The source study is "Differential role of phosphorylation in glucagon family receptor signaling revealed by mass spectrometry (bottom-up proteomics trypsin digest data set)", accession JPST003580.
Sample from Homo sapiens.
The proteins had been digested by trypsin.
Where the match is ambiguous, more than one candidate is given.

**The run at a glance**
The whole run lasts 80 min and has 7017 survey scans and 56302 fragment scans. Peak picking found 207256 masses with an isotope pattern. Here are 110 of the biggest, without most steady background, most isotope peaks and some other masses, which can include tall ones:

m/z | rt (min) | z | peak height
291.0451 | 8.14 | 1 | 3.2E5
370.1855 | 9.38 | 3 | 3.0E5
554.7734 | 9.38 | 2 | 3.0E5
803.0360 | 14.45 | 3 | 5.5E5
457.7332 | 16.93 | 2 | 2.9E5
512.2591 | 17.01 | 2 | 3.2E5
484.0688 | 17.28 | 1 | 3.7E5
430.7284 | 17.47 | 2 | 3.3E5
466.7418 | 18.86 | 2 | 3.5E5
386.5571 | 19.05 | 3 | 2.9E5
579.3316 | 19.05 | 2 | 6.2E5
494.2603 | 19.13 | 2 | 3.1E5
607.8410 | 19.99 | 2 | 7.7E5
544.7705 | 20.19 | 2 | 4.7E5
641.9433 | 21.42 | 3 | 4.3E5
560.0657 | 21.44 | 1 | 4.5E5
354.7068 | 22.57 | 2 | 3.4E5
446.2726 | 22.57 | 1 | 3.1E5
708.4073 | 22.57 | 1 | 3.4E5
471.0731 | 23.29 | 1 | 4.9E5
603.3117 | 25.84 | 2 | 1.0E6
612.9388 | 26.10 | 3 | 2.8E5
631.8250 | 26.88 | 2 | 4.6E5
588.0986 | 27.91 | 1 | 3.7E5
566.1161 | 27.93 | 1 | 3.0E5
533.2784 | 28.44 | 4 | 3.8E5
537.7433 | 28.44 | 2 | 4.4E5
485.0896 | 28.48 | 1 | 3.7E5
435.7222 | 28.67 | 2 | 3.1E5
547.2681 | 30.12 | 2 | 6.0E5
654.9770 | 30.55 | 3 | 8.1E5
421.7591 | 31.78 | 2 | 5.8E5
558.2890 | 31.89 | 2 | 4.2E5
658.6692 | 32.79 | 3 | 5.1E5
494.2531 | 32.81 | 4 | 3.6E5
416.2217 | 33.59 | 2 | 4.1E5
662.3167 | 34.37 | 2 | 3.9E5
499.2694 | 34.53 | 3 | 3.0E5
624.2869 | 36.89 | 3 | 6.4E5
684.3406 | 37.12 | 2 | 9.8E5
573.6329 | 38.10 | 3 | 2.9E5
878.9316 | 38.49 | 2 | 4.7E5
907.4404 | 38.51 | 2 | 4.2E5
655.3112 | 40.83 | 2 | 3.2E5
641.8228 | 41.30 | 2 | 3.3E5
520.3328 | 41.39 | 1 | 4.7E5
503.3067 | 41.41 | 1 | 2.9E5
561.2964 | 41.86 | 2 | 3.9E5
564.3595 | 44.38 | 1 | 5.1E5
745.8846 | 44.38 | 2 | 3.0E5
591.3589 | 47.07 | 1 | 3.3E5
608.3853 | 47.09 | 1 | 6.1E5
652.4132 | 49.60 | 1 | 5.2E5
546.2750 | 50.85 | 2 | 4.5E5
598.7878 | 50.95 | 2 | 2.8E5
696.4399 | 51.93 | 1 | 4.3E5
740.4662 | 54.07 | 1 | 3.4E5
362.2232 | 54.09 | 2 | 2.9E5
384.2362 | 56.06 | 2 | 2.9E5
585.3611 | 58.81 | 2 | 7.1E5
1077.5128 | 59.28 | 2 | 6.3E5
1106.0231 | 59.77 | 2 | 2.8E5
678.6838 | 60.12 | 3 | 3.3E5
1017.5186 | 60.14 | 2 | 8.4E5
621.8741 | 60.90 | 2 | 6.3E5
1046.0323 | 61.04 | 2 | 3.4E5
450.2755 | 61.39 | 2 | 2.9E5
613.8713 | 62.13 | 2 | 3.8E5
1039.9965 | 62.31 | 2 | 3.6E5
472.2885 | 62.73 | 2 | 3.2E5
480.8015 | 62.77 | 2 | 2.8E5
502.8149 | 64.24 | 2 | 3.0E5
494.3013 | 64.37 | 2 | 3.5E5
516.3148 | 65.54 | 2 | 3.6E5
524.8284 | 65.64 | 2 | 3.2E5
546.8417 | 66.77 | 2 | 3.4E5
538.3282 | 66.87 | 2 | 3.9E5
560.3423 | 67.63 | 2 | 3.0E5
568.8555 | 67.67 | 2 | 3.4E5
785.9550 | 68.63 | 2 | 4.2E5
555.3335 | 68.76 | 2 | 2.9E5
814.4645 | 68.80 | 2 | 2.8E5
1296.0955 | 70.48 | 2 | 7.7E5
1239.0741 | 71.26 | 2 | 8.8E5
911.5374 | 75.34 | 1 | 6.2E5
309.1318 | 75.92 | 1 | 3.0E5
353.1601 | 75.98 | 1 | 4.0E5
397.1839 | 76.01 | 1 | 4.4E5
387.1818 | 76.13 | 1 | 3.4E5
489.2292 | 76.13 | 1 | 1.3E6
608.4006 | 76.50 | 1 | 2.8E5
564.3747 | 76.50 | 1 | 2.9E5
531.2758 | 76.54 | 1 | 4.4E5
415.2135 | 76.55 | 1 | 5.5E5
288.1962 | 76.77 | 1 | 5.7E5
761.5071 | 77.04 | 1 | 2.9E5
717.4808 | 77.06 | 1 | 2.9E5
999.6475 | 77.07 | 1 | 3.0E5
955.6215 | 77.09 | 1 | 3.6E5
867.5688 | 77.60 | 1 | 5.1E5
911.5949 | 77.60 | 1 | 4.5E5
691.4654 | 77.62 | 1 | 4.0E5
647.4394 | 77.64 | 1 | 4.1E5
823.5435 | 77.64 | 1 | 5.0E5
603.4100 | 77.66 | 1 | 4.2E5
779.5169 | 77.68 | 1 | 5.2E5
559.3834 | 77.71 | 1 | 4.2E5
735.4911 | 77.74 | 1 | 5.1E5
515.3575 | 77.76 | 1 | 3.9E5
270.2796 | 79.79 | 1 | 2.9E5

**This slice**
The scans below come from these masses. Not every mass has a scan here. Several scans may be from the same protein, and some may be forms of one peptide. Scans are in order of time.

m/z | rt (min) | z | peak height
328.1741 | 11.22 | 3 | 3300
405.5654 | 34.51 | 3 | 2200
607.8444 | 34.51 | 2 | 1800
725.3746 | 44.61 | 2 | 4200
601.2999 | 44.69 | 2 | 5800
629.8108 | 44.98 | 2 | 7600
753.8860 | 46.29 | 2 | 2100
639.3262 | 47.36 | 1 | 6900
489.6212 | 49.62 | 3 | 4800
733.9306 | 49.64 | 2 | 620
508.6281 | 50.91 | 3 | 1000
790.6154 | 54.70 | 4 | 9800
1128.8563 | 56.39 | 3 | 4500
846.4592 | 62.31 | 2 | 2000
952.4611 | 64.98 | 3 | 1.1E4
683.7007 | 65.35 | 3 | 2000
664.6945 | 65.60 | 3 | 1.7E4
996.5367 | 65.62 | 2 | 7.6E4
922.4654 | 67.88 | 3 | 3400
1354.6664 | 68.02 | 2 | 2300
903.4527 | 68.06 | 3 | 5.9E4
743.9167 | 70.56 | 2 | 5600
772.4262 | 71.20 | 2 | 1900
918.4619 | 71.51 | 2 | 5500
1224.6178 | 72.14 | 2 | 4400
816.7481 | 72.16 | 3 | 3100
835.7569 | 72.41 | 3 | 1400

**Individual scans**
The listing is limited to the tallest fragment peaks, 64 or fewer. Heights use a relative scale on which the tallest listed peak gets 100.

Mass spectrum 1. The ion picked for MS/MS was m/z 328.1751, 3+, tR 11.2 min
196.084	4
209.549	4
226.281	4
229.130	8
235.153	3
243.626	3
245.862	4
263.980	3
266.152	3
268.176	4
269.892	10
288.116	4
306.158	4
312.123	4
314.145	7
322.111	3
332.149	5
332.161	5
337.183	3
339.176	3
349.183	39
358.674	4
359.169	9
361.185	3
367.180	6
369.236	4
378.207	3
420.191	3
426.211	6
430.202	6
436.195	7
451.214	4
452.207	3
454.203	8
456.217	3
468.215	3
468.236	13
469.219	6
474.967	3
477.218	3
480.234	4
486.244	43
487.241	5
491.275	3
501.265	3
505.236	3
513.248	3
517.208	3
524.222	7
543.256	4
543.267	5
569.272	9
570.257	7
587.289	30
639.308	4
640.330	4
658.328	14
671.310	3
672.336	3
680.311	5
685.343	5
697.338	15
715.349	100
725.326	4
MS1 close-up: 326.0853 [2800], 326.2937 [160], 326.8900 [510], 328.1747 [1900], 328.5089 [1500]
Leading candidate: PGIGATHSSR
Reliability: fairly confident, 90%
What each peak is: 243.626 y4^2; 332.161 y3-NH3; 349.183 y3; 361.185 b8^2; 468.236 y4-H2O; 469.219 y4-NH3; 486.244 y4; 569.272 y5-H2O; 570.257 y5-NH3; 587.289 y5; 658.328 y6; 697.338 y7-H2O; 715.349 y7

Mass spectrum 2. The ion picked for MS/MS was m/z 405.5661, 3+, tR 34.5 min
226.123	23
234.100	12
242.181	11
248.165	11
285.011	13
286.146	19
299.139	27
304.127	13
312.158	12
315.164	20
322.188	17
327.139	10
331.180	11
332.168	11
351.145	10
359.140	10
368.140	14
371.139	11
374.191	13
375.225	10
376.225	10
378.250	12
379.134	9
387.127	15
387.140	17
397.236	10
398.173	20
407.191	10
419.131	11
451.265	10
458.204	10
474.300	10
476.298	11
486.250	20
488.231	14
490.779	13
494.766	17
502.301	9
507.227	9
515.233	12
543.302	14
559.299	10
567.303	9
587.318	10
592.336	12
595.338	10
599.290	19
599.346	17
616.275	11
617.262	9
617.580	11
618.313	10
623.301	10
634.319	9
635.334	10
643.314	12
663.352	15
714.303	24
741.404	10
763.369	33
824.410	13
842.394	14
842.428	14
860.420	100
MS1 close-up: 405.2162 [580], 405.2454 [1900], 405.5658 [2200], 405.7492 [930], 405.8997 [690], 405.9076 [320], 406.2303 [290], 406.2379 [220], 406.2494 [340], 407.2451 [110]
Leading candidate: LLKPEC[Carbamidomethyl]VLDK
Reliability: confident, 99%
What each peak is: 375.225 y3; 474.300 y4; 486.250 y8-NH3^2; 494.766 y8^2; 515.233 int. KPEC[Carbamidomethyl]; 599.290 int. PEC[Carbamidomethyl]VL; 634.319 y5; 741.404 b6; 763.369 y6; 842.394 y7-H2O; 860.420 y7

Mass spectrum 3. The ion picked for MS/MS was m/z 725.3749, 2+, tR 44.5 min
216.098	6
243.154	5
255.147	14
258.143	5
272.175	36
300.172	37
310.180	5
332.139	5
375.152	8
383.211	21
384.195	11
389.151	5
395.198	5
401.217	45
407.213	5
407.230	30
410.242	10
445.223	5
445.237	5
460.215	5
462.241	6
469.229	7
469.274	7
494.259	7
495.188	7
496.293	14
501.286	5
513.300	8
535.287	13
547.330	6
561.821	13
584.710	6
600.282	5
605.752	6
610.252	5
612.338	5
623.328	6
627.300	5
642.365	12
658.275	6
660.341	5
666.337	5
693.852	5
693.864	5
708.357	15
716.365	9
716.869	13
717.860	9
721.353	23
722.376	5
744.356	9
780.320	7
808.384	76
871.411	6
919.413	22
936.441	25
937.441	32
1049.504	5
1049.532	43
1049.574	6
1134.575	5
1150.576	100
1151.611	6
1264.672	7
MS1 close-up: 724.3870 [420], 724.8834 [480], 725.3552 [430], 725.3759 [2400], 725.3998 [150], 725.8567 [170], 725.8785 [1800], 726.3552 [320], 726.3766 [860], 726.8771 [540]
Leading candidate: WLTIQSGEQPYK
Reliability: confident, 99%
What each peak is: 216.098 int. QS; 272.175 a2; 300.172 b2; 310.180 y2; 383.211 b3-H2O; 401.217 b3; 407.230 y3; 460.215 y8-NH3^2; 496.293 b4-H2O; 535.287 y4; 623.328 y11-H2O^2; 642.365 b5; 716.365 precursor-H2O^2; 716.869 precursor-NH3^2; 721.353 y6; 808.384 y7; 919.413 y8-NH3; 936.441 y8; 1049.532 y9; 1150.576 y10

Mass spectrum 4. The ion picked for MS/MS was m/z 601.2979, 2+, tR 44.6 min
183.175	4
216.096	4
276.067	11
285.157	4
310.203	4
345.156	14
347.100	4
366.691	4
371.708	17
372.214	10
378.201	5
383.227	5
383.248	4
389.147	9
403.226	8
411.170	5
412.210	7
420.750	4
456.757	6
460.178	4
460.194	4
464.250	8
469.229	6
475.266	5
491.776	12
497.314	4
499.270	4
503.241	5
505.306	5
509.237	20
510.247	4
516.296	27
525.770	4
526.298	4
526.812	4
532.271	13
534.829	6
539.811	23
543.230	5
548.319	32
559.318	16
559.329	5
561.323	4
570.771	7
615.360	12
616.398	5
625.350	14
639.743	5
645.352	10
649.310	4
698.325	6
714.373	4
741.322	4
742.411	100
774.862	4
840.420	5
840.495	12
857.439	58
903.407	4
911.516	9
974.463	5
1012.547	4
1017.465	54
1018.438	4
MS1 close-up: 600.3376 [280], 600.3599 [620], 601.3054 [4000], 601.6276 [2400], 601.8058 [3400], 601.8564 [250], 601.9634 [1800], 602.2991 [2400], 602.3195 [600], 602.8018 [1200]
Leading candidate: ALC[Carbamidomethyl]DPLEEVR
Reliability: confident, 99%
What each peak is: 276.067 int. C[Carbamidomethyl]D; 345.156 b3; 371.708 y6^2; 389.147 int. LC[Carbamidomethyl]D; 403.226 y3; 460.194 b4; 469.229 int. PLEE; 509.237 y8^2; 532.271 y4; 645.352 y5; 742.411 y6; 840.420 y7-NH3; 857.439 y7; 1017.465 y8

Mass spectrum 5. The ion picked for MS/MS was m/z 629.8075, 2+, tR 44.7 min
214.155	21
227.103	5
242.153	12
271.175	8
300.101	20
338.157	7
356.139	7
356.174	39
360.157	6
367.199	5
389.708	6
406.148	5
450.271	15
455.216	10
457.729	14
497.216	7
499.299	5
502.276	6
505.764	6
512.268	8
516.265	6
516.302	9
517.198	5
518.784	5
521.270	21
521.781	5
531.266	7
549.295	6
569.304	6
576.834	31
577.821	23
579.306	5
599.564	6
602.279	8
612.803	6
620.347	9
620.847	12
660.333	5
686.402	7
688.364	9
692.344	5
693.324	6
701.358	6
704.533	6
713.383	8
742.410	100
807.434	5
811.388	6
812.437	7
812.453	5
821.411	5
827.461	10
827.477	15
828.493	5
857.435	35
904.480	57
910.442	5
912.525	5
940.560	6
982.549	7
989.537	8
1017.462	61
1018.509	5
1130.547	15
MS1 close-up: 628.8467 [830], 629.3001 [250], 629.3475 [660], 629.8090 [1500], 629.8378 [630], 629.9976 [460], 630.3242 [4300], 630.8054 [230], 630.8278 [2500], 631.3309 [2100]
Leading candidate: [Carbamidomethyl]-ALC[Carbamidomethyl]DPLEEVR
Reliability: doubtful, 35%
What each peak is: 214.155 a2; 242.153 b2; 455.216 int. DPLE; 517.198 b4; 742.410 y6; 857.435 y7; 1017.462 y8; 1130.547 y9

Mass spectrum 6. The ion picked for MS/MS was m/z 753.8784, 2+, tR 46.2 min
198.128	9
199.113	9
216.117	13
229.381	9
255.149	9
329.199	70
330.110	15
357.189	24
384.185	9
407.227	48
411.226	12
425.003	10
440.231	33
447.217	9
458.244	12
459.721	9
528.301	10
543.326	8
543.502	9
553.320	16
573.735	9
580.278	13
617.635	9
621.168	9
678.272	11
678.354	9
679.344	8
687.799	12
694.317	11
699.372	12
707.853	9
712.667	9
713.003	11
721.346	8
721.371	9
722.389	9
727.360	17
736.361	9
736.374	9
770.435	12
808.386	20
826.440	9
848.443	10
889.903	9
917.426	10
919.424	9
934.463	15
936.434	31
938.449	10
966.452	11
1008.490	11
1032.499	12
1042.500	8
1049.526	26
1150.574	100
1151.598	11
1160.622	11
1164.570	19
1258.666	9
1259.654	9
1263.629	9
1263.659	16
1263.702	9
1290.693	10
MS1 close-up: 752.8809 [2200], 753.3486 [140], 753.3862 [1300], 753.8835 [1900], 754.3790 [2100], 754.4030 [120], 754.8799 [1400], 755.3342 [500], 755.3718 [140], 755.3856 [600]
Against scan 3, the neutral mass is about 57.01 Da heavier. The peaks in common include scan 3's y3, y6, y7, y8, y9 and y10. Shifted by that mass: that scan's b2 to 357.189, b5 to 699.372.
Leading candidate: [Carbamidomethyl]-WLTIQSGEQPYK
Reliability: fairly confident, 90%
What each peak is: 216.117 a1; 329.199 a2; 357.189 b2; 407.227 y3; 440.231 b3-H2O; 458.244 b3; 459.721 y8-H2O^2; 553.320 b4-H2O; 699.372 b5; 721.346 y6; 808.386 y7; 919.424 y8-NH3; 936.434 y8; 1032.499 y9-NH3; 1049.526 y9; 1150.574 y10; 1263.659 y11

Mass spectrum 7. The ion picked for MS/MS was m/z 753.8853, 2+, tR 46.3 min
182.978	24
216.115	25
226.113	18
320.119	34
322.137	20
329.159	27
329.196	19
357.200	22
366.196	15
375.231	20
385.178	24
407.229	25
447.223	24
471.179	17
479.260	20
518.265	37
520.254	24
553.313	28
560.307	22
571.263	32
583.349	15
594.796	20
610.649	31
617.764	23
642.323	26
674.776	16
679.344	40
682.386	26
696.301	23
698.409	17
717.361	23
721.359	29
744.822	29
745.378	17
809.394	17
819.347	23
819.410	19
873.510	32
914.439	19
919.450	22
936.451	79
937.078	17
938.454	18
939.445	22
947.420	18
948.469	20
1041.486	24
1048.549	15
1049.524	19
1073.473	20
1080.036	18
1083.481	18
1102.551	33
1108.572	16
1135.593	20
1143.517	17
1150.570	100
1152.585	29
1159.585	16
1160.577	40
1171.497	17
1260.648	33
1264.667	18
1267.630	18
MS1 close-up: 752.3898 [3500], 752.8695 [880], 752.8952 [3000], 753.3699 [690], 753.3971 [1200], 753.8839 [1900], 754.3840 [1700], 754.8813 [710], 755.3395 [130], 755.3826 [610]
Leading candidate: [Carbamidomethyl]-WLTIQSGEQPYK
Reliability: tentative, 40%
What each peak is: 216.115 a1; 329.196 a2; 407.229 y3; 518.265 y4-NH3; 553.313 b4-H2O; 721.359 y6; 745.378 precursor-NH3^2; 936.451 y8; 1049.524 y9; 1150.570 y10

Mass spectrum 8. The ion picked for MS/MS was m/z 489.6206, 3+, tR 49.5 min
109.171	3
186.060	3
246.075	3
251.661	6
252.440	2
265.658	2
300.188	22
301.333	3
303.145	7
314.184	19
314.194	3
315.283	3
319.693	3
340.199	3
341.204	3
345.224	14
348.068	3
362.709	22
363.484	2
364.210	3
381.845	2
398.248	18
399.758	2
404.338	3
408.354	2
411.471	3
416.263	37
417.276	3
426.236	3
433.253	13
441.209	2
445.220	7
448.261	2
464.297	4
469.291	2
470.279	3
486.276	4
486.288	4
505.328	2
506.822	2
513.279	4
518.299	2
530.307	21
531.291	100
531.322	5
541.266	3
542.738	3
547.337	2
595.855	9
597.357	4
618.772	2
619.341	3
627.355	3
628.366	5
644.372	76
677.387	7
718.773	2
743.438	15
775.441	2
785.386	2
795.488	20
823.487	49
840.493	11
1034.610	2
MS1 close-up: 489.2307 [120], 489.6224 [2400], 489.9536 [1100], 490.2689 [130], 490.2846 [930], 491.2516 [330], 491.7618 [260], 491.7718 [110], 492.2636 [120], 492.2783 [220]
Leading candidate: LYRPPPVLDALGR
Reliability: confident, 99%
What each peak is: 265.658 b4^2; 314.184 b5^2; 345.224 y3; 362.709 b6^2; 398.248 y4-H2O; 416.263 y4; 433.253 b3; 513.279 b4-NH3; 530.307 b4; 531.291 y5; 595.855 y11^2; 619.341 int. PPPVLD; 627.355 b5; 644.372 y6; 677.387 y12^2; 743.438 y7; 795.488 a7; 823.487 b7; 840.493 y8; 1034.610 y10

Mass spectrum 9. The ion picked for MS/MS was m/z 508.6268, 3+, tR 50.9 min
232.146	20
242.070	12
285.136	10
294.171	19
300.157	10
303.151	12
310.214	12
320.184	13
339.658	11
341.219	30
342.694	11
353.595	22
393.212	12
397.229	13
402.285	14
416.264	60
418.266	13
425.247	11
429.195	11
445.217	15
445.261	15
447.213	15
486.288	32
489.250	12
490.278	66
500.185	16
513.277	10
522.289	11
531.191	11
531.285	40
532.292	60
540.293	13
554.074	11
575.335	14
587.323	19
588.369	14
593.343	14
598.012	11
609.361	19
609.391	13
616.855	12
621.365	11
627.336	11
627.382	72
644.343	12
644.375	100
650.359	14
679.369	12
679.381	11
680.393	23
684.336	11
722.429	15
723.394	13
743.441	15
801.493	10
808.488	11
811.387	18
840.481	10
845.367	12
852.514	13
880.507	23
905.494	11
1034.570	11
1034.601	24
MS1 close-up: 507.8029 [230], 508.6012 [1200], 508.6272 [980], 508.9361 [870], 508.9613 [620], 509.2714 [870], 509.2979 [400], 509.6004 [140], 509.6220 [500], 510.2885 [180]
Relative to scan 8, the neutral mass is about 57.02 Da heavier. Shared peaks include that scan's y4, y5, y6, y7, y8 and y10. Moved by the same mass, divided by the ion's charge: that scan's b3 to 490.278, b4 to 587.323, b4^2 to 294.171, b5^2 to 342.694, b7 to 880.507.
Leading candidate: [Carbamidomethyl]-LYRPPPVLDALGR
Reliability: leaning, 70%
What each peak is: 294.171 b4^2; 300.157 int. LDA; 310.214 int. PVL; 342.694 b5^2; 416.264 y4; 490.278 b3; 513.277 y5-H2O; 522.289 int. PPVLD; 531.285 y5; 587.323 b4; 609.361 int. PVLDAL; 627.336 y6-NH3; 644.375 y6; 743.441 y7; 840.481 y8; 852.514 a7; 880.507 b7; 1034.601 y10

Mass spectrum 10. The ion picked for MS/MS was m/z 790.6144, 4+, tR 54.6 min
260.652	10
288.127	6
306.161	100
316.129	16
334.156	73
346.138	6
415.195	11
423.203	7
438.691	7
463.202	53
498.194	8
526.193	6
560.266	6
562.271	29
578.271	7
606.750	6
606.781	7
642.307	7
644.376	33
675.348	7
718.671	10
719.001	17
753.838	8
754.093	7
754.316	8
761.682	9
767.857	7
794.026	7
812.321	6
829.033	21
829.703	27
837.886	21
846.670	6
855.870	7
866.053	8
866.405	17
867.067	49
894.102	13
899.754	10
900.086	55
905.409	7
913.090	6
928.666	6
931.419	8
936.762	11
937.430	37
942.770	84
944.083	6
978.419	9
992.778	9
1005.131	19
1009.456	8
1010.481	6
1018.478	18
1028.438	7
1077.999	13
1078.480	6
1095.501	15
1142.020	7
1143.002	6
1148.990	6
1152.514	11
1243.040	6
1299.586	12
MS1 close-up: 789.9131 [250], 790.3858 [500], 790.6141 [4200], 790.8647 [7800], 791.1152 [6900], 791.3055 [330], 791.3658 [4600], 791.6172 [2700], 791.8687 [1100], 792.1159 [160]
Leading candidate: FWEVISDEHGIDPTGTYH[Carbamidomethyl]GDSDLQLDR
Reliability: doubtful, 15%
Other contenders: FWEVISDEH[Carbamidomethyl]GIDPTGTYHGDSDLQLDR (doubtful, 10%)
Positional isomers that this scan does not fully resolve.
What each peak is, assuming the first: 306.161 a2; 316.129 int. WE; 334.156 b2; 415.195 int. WEV; 463.202 b3; 562.271 b4; 606.781 y10^2; 644.376 y5; 675.348 b5; 718.671 y19^3; 719.001 y19^3+i; 761.682 y20^3; 829.033 y22^3; 866.405 y15^2; 899.754 y24^3; 942.770 y25^3; 1018.478 y9; 1142.020 y20^2; 1243.040 y22^2; 1299.586 y23^2

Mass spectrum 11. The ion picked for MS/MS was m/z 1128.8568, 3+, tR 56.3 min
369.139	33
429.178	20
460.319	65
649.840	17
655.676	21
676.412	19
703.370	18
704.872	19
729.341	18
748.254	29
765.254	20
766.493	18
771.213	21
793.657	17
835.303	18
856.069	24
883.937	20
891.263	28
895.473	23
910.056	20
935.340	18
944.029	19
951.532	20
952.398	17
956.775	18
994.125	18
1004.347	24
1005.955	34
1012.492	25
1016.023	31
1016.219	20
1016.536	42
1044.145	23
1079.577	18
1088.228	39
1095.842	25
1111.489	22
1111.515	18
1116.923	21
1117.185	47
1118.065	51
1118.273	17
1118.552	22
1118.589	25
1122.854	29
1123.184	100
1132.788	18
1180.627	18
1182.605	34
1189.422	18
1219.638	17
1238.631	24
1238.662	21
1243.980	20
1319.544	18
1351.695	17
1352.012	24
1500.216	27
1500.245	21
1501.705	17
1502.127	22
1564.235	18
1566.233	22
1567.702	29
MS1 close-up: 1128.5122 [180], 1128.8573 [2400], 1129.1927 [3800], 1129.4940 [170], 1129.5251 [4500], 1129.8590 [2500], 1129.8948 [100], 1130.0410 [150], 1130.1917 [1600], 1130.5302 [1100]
Leading candidate: [Carbamidomethyl]-EAESC[Carbamidomethyl]DC[Carbamidomethyl]LQGFQLTHSLGGGTGSGM[Oxidation]GTLLISK
Reliability: doubtful, 20%
Other contenders: [Carbamidomethyl]-EAESC[Carbamidomethyl]DC[Carbamidomethyl]LQGFQLTHSLGGGTGSGM[Oxidation]GTLLLSK (doubtful, 20%)
These differ only by I and L, which have the same mass.
What each peak is, assuming the first: 369.139 b3-H2O; 460.319 y4; 891.263 b7-H2O; 895.473 y19^2; 952.398 b16-NH3^2; 1004.347 b8-H2O; 1016.023 y21^2; 1079.577 y11; 1118.065 y23^2; 1122.854 precursor-H2O^3; 1123.184 precursor-NH3^3; 1180.627 y12; 1189.422 b10-H2O; 1219.638 y13-H2O; 1238.662 y25^2; 1351.695 y15; 1564.235 y30^2; 1567.702 b30-NH3^2

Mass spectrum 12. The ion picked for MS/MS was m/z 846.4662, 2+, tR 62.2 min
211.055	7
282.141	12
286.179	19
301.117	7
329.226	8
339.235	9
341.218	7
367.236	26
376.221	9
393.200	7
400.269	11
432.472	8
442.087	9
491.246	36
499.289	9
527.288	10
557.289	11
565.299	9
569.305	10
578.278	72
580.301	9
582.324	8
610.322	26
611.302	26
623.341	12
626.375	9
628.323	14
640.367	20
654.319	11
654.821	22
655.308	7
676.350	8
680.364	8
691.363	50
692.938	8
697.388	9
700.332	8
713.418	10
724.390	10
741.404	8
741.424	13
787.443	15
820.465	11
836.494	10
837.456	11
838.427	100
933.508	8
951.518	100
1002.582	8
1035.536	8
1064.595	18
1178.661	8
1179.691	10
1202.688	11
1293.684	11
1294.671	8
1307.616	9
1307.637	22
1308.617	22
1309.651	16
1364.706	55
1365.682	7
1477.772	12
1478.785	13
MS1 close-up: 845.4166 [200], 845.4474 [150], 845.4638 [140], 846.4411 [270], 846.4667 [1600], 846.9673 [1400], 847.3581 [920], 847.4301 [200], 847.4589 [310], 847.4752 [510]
Leading candidate: TIIADNIIFLSDQTK
Reliability: confident, 99%
What each peak is: 301.117 int. ADN; 341.218 int. NII; 376.221 y3; 491.246 y4; 578.278 y5; 610.322 b6-H2O; 611.302 b6-NH3; 628.323 b6; 691.363 y6; 713.418 a7; 724.390 b7-NH3; 741.424 b7; 836.494 b8-H2O; 837.456 precursor-H2O^2; 838.427 y7; 933.508 y8-H2O; 951.518 y8; 1064.595 y9; 1178.661 y10; 1293.684 y11; 1364.706 y12; 1477.772 y13; 1478.785 y13+i

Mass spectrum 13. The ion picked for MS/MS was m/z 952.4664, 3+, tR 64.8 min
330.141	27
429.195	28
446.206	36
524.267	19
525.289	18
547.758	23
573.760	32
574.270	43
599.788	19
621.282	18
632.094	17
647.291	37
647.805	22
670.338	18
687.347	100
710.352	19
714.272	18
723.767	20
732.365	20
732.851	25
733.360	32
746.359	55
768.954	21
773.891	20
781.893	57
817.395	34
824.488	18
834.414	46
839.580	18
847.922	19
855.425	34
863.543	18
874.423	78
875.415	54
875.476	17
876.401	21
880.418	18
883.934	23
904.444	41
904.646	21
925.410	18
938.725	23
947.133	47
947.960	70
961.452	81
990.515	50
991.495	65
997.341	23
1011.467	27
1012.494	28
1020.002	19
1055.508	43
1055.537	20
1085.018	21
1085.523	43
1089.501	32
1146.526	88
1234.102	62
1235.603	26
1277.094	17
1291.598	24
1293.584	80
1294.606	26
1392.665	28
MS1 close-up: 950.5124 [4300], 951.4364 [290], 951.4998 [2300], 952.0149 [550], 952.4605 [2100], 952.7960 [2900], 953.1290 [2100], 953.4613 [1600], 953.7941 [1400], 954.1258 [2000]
Leading candidate: not identified

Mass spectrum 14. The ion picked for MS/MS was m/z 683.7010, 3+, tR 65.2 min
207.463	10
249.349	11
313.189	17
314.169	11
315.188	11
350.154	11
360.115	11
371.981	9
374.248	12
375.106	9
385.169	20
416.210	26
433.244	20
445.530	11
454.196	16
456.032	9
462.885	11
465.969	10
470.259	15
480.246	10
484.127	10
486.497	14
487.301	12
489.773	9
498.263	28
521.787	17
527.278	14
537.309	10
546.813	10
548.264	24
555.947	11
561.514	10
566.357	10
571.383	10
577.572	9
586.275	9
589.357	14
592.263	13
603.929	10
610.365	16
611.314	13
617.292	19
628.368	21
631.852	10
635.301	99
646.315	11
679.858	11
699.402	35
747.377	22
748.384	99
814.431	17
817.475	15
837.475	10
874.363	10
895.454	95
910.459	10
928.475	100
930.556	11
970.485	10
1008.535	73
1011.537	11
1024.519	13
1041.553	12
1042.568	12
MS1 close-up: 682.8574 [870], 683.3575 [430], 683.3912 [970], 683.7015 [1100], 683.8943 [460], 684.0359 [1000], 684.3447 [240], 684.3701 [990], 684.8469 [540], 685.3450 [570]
Leading candidate: QATTIIADNIIFLSD[Carbamidomethyl]QTK
Reliability: doubtful, 25%
Other contenders: QATTIIADNIIFLSDQTK[Carbamidomethyl] (doubtful, 20%)
Positional isomers that this scan does not fully resolve.
What each peak is, assuming the first: 385.169 b4-NH3; 548.264 y4; 617.292 y5-H2O; 628.368 b6; 635.301 y5; 699.402 b7; 748.384 y6; 814.431 b8; 895.454 y7; 910.459 b9-H2O; 928.475 b9; 1008.535 y8; 1041.553 b10

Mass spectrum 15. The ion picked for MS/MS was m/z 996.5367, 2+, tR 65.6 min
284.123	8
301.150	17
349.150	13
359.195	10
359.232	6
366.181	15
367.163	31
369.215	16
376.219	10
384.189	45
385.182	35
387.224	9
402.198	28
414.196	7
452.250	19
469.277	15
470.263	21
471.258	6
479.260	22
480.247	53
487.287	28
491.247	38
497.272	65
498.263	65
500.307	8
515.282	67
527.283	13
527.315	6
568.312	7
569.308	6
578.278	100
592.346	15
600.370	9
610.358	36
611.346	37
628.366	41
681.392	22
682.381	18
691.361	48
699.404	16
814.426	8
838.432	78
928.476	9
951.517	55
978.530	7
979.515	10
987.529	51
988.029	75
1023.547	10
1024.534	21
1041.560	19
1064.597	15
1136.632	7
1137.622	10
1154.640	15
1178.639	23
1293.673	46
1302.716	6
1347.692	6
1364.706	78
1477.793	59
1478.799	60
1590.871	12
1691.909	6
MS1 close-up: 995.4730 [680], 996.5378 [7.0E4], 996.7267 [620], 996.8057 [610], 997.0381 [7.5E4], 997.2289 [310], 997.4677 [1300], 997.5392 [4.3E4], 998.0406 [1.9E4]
Relative to scan 12, this peptide measures about 300.14 Da heavier. The peaks in common include scan 12's y6, y7, y8, y9, y10, y11, y12 and y13. Shifted by that mass: that scan's b6 to 928.476 (b9 here), b7 to 1041.560 (b10 here).
Leading candidate: QATTIIADNIIFLSDQTK
Reliability: confident, 99%
What each peak is: 284.123 b3-NH3; 301.150 b3; 359.195 y3-NH3; 376.219 y3; 384.189 b4-H2O; 387.224 int. ATTI; 402.198 b4; 414.196 int. IADN; 487.287 a5; 491.247 y4; 497.272 b5-H2O; 515.282 b5; 578.278 y5; 600.370 a6; 610.358 b6-H2O; 628.366 b6; 681.392 b7-H2O; 682.381 b7-NH3; 691.361 y6; 699.404 b7; 814.426 b8; 838.432 y7; 928.476 b9; 951.517 y8; 987.529 precursor-H2O^2; 988.029 precursor-NH3^2; 1023.547 b10-H2O; 1024.534 b10-NH3; 1041.560 b10; 1064.597 y9; 1136.632 b11-H2O; 1137.622 b11-NH3; 1154.640 b11; 1178.639 y10; 1293.673 y11; 1364.706 y12; 1477.793 y13; 1478.799 y13+i; 1590.871 y14; 1691.909 y15

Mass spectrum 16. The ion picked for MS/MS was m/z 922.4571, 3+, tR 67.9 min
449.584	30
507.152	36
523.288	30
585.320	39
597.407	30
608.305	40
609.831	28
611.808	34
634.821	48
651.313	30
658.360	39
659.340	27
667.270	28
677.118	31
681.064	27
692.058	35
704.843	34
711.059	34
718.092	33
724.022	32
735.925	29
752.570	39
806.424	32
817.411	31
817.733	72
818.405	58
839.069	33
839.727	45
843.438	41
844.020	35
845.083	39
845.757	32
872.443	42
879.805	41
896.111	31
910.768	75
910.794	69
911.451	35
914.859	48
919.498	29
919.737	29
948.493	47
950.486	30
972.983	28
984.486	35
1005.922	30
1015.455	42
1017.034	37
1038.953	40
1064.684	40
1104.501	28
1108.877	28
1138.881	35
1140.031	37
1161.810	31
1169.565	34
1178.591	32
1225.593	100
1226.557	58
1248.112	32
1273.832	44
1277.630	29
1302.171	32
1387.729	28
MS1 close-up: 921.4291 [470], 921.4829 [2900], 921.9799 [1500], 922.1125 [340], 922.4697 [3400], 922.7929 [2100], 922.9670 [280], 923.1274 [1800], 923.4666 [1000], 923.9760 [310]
Leading candidate: LTTPTYGDLNHLVSATM[Carbamidomethyl]SGVTTC[Carbamidomethyl]LR
Reliability: doubtful, 10%
Other contenders: [Carbamidomethyl]-LTTPTYGDLNHLVSATMSGVTTC[Carbamidomethyl]LR (doubtful, 10%); LTTPTYGDLNH[Carbamidomethyl]LVSATMSGVTTC[Carbamidomethyl]LR (doubtful, 10%)
Positional isomers that this scan does not fully resolve.
What each peak is, assuming the first: 659.340 b6-H2O; 806.424 y7; 950.486 y17-NH3^2; 1225.593 y22^2

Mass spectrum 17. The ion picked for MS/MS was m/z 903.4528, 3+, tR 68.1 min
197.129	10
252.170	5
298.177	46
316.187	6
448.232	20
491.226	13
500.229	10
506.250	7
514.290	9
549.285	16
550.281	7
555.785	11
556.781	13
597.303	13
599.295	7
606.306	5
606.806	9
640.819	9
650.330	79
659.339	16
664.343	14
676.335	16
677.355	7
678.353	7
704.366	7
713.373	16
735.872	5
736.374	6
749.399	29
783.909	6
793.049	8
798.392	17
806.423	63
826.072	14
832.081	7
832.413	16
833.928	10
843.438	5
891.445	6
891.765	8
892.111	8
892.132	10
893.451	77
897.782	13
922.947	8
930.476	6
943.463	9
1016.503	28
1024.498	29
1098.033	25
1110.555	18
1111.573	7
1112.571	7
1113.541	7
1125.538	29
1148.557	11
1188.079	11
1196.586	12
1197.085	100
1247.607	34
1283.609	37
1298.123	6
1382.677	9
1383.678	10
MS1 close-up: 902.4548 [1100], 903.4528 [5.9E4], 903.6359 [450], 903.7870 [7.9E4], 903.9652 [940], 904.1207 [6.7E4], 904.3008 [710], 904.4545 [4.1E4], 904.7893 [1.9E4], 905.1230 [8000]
Leading candidate: LTTPTYGDLNHLVSATMSGVTTC[Carbamidomethyl]LR
Reliability: confident, 99%
What each peak is: 197.129 b2-H2O; 298.177 b3-H2O; 316.187 b3; 448.232 y3; 514.290 b5; 549.285 y4; 650.330 y5; 659.339 b6-H2O; 677.355 b6; 704.366 b13-H2O^2; 713.373 b13^2; 749.399 y6; 798.392 y22^3; 806.423 y7; 832.081 y23^3; 832.413 y23^3+i; 833.928 b16-H2O^2; 893.451 y8; 897.782 precursor-NH3^3; 930.476 y17^2; 943.463 b18-NH3^2; 1016.503 y19^2; 1024.498 y9; 1098.033 y20^2; 1125.538 y10; 1148.557 y21^2; 1188.079 y22-H2O^2; 1196.586 y11; 1197.085 y22^2; 1247.607 y23^2; 1283.609 y12; 1298.123 y24^2; 1382.677 y13; 1383.678 y13+i

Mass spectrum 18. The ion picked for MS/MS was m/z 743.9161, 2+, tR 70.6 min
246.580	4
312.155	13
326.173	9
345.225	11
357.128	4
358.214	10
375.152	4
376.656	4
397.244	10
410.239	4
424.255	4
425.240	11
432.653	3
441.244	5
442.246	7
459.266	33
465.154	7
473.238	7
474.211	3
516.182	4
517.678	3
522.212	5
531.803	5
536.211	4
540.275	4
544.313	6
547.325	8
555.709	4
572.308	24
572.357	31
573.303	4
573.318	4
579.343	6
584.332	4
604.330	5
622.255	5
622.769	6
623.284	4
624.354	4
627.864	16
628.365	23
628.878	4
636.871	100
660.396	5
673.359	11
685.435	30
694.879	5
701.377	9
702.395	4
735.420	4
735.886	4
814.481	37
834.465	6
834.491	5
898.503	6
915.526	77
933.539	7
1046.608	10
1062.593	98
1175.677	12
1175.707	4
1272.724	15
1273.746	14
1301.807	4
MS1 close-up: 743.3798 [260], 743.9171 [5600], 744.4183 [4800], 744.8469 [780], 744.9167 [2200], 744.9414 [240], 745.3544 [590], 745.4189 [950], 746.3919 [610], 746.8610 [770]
Leading candidate: VDPLFTELLNGIR
Reliability: confident, 99%
What each peak is: 312.155 b3; 326.173 int. DPL; 345.225 y3; 358.214 int. PLF; 397.244 a4; 425.240 b4; 442.246 y4-NH3; 459.266 y4; 473.238 int. DPLF; 531.803 y9^2; 544.313 a5; 572.308 b5; 572.357 y5; 579.343 y10-H2O^2; 627.864 y11-H2O^2; 628.365 y11-NH3^2; 636.871 y11^2; 673.359 b6; 685.435 y6; 814.481 y7; 898.503 y8-NH3; 915.526 y8; 1062.593 y9; 1175.677 y10; 1272.724 y11

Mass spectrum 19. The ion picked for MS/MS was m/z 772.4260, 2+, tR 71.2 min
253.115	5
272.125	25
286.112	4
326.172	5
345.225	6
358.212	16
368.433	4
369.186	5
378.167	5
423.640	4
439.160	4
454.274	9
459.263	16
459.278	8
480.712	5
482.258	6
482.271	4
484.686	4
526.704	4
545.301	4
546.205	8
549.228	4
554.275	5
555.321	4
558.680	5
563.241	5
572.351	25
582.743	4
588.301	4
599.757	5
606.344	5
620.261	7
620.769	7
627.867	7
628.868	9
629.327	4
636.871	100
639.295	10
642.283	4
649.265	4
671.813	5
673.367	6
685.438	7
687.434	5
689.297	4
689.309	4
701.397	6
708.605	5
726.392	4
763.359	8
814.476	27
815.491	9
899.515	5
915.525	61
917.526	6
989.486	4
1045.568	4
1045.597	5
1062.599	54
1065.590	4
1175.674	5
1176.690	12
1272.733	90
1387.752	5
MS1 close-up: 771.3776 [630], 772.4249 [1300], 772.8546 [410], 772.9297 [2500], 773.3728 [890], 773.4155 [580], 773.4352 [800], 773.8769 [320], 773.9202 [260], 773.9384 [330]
Compared with scan 18, this peptide measures about 57.02 Da heavier. Shared peaks include scan 18's y5, y6, y7, y8, y9, y10, y11 and y11^2. Moved by the same mass: that scan's b4 to 482.258, b5 to 629.327.
Leading candidate: [Carbamidomethyl]-VDPLFTELLNGIR
Reliability: fairly confident, 85%
What each peak is: 272.125 b2; 326.172 int. DPL; 345.225 y3; 358.212 int. PLF; 378.167 int. FTE; 459.263 y4; 482.258 b4; 555.321 y5-NH3; 572.351 y5; 588.301 int. PLFTE; 627.867 y11-H2O^2; 629.327 b5; 636.871 y11^2; 685.438 y6; 814.476 y7; 915.525 y8; 1045.568 y9-NH3; 1062.599 y9; 1175.674 y10; 1272.733 y11; 1387.752 y12

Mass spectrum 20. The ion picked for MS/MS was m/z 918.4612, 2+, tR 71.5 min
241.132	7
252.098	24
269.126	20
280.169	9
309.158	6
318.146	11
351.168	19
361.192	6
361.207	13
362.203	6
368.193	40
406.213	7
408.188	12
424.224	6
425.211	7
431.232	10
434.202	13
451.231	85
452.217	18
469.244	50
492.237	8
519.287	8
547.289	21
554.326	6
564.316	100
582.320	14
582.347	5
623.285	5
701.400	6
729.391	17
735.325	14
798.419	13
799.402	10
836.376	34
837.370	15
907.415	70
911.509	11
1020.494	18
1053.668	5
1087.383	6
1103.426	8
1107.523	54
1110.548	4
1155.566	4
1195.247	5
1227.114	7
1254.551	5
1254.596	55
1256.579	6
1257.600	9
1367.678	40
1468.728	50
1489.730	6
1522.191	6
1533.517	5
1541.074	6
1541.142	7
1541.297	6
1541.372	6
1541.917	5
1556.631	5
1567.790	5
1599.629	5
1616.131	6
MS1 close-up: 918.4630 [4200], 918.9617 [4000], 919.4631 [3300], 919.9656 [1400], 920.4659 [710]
Leading candidate: [Carbamidomethyl]-NPVTIFSLATNEMWR
Reliability: leaning, 70%
What each peak is: 241.132 a2; 252.098 b2-NH3; 269.126 b2; 351.168 b3-NH3; 361.192 y2; 368.193 b3; 451.231 b4-H2O; 452.217 b4-NH3; 469.244 b4; 492.237 y3; 554.326 a5; 564.316 b5-H2O; 582.320 b5; 701.400 a6; 729.391 b6; 735.325 y5; 798.419 b7-H2O; 799.402 b7-NH3; 836.376 y6; 907.415 y7; 911.509 b8-H2O; 1020.494 y8; 1107.523 y9; 1254.596 y10; 1367.678 y11; 1468.728 y12; 1567.790 y13

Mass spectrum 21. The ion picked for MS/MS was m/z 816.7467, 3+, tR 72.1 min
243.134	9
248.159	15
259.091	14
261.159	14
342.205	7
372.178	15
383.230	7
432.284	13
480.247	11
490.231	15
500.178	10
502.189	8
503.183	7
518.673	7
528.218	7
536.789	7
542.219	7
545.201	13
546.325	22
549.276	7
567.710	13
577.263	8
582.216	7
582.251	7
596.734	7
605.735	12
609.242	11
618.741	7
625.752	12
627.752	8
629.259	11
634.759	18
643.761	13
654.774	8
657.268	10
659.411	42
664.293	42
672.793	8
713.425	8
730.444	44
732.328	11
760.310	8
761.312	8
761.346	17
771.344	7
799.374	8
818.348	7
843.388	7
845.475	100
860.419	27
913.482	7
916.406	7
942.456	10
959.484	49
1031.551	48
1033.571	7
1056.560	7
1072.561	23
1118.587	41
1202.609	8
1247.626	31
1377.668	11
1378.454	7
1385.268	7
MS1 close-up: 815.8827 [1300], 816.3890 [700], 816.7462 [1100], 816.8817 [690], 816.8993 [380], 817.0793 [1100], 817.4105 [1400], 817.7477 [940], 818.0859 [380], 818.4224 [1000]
Leading candidate: LFNDSSPVVLEESWDALNAITK
Reliability: confident, 99%
What each peak is: 243.134 int. LE; 248.159 y2; 259.091 int. EE; 261.159 b2; 342.205 int. VLE; 372.178 int. LEE; 383.230 int. SPVV; 432.284 y4; 490.231 b4; 546.325 y5; 577.263 b5; 659.411 y6; 664.293 b6; 713.425 y7-NH3; 730.444 y7; 761.346 b7; 843.388 b8-NH3; 845.475 y8; 860.419 b8; 942.456 b9-NH3; 959.484 b9; 1031.551 y9; 1072.561 b10; 1118.587 y10; 1247.626 y11

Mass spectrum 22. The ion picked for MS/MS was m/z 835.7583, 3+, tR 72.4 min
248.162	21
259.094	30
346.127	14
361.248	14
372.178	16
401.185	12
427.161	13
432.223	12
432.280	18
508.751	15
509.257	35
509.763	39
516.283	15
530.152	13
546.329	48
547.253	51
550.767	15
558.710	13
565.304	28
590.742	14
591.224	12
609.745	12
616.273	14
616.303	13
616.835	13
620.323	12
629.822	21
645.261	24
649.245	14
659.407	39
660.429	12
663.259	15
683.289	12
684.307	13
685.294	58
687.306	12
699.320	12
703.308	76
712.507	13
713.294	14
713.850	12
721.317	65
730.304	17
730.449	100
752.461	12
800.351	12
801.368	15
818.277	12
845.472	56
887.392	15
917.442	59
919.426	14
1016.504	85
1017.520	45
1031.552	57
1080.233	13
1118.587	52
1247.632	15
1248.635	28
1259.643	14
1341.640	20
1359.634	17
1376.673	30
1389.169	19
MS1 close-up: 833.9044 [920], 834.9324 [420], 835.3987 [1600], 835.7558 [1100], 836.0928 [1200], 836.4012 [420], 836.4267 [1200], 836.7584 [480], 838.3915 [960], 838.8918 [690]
Against scan 21, the neutral mass is about 57.03 Da heavier. Recurring here: scan 21's y4, y5, y6, y7, y8, y9, y10 and y11. Shifted by that mass: scan 21's b4 to 547.253, b6 to 721.317, b8 to 917.442, b9 to 1016.504.
Leading candidate: [Carbamidomethyl]-LFNDSSPVVLEESWDALNAITK
Reliability: leaning, 70%
What each peak is: 248.162 y2; 259.094 int. EE; 346.127 int. EES; 361.248 y3; 372.178 int. LEE; 432.223 b3; 432.280 y4; 516.283 y9^2; 546.329 y5; 547.253 b4; 616.273 b5-H2O; 659.407 y6; 703.308 b6-H2O; 721.317 b6; 730.449 y7; 800.351 b7-H2O; 845.472 y8; 917.442 b8; 1016.504 b9; 1031.552 y9; 1118.587 y10; 1247.632 y11; 1359.634 y12-NH3; 1376.673 y12

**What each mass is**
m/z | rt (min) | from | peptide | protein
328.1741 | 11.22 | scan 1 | PGIGATHSSR | RPS15
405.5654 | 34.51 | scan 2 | LLKPEC[Carbamidomethyl]VLDK | GCN1
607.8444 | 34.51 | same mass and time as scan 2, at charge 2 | LLKPEC[Carbamidomethyl]VLDK | GCN1
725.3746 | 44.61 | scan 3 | WLTIQSGEQPYK | NDUFS5
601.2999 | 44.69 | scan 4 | ALC[Carbamidomethyl]DPLEEVR | GCN1
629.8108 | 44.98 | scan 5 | [Carbamidomethyl]-ALC[Carbamidomethyl]DPLEEVR (only a guess) | GCN1, if the peptide is right
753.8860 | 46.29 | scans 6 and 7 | [Carbamidomethyl]-WLTIQSGEQPYK | NDUFS5
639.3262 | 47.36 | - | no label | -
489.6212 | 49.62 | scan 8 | LYRPPPVLDALGR | GCN1
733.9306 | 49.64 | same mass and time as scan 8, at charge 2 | LYRPPPVLDALGR | GCN1
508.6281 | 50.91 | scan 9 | [Carbamidomethyl]-LYRPPPVLDALGR (uncertain) | GCN1, if the peptide is right
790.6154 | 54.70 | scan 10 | FWEVISDEHGIDPTGTYH[Carbamidomethyl]GDSDLQLDR (only a guess) | TUBB, if the peptide is right
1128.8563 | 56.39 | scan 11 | [Carbamidomethyl]-EAESC[Carbamidomethyl]DC[Carbamidomethyl]LQGFQLTHSLGGGTGSGM[Oxidation]GTLLISK (only a guess) | TUBB (or a close relative), if the peptide is right
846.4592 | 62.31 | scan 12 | TIIADNIIFLSDQTK | SSBP1
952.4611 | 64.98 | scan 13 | no label | -
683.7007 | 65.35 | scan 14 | QATTIIADNIIFLSD[Carbamidomethyl]QTK (only a guess) | SSBP1, if the peptide is right
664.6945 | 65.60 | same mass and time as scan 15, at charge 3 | QATTIIADNIIFLSDQTK | SSBP1
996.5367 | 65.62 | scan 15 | QATTIIADNIIFLSDQTK | SSBP1
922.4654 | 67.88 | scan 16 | LTTPTYGDLNHLVSATM[Carbamidomethyl]SGVTTC[Carbamidomethyl]LR (only a guess) | TUBB (or a close relative), if the peptide is right
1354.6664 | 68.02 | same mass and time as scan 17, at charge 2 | LTTPTYGDLNHLVSATMSGVTTC[Carbamidomethyl]LR | TUBB (or a close relative)
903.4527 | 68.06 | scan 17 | LTTPTYGDLNHLVSATMSGVTTC[Carbamidomethyl]LR | TUBB (or a close relative)
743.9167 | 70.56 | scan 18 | VDPLFTELLNGIR | GCN1
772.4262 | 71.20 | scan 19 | [Carbamidomethyl]-VDPLFTELLNGIR | GCN1
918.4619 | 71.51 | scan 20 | [Carbamidomethyl]-NPVTIFSLATNEMWR (uncertain) | SSBP1, if the peptide is right
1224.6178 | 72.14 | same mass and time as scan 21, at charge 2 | LFNDSSPVVLEESWDALNAITK | GCN1
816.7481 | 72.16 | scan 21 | LFNDSSPVVLEESWDALNAITK | GCN1
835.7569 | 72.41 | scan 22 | [Carbamidomethyl]-LFNDSSPVVLEESWDALNAITK (uncertain) | GCN1, if the peptide is right

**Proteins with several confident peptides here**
- Scans 2, 4, 8, 18, 19 and 21: 5 peptides of Stalled ribosome sensor GCN1 (GCN1, Q92616). These scans cover residues 927-936, 1209-1221, 2013-2022, 2200-2221 and 2381-2393 of its 2671 residues. Scans 5, 9 and 22 may belong here too.
- Scans 12 and 15: 2 peptides of Single-stranded DNA-binding protein, mitochondrial (SSBP1, Q04837). These scans cover residues 128-145 of its 148 residues. Scans 14 and 20 may belong here too.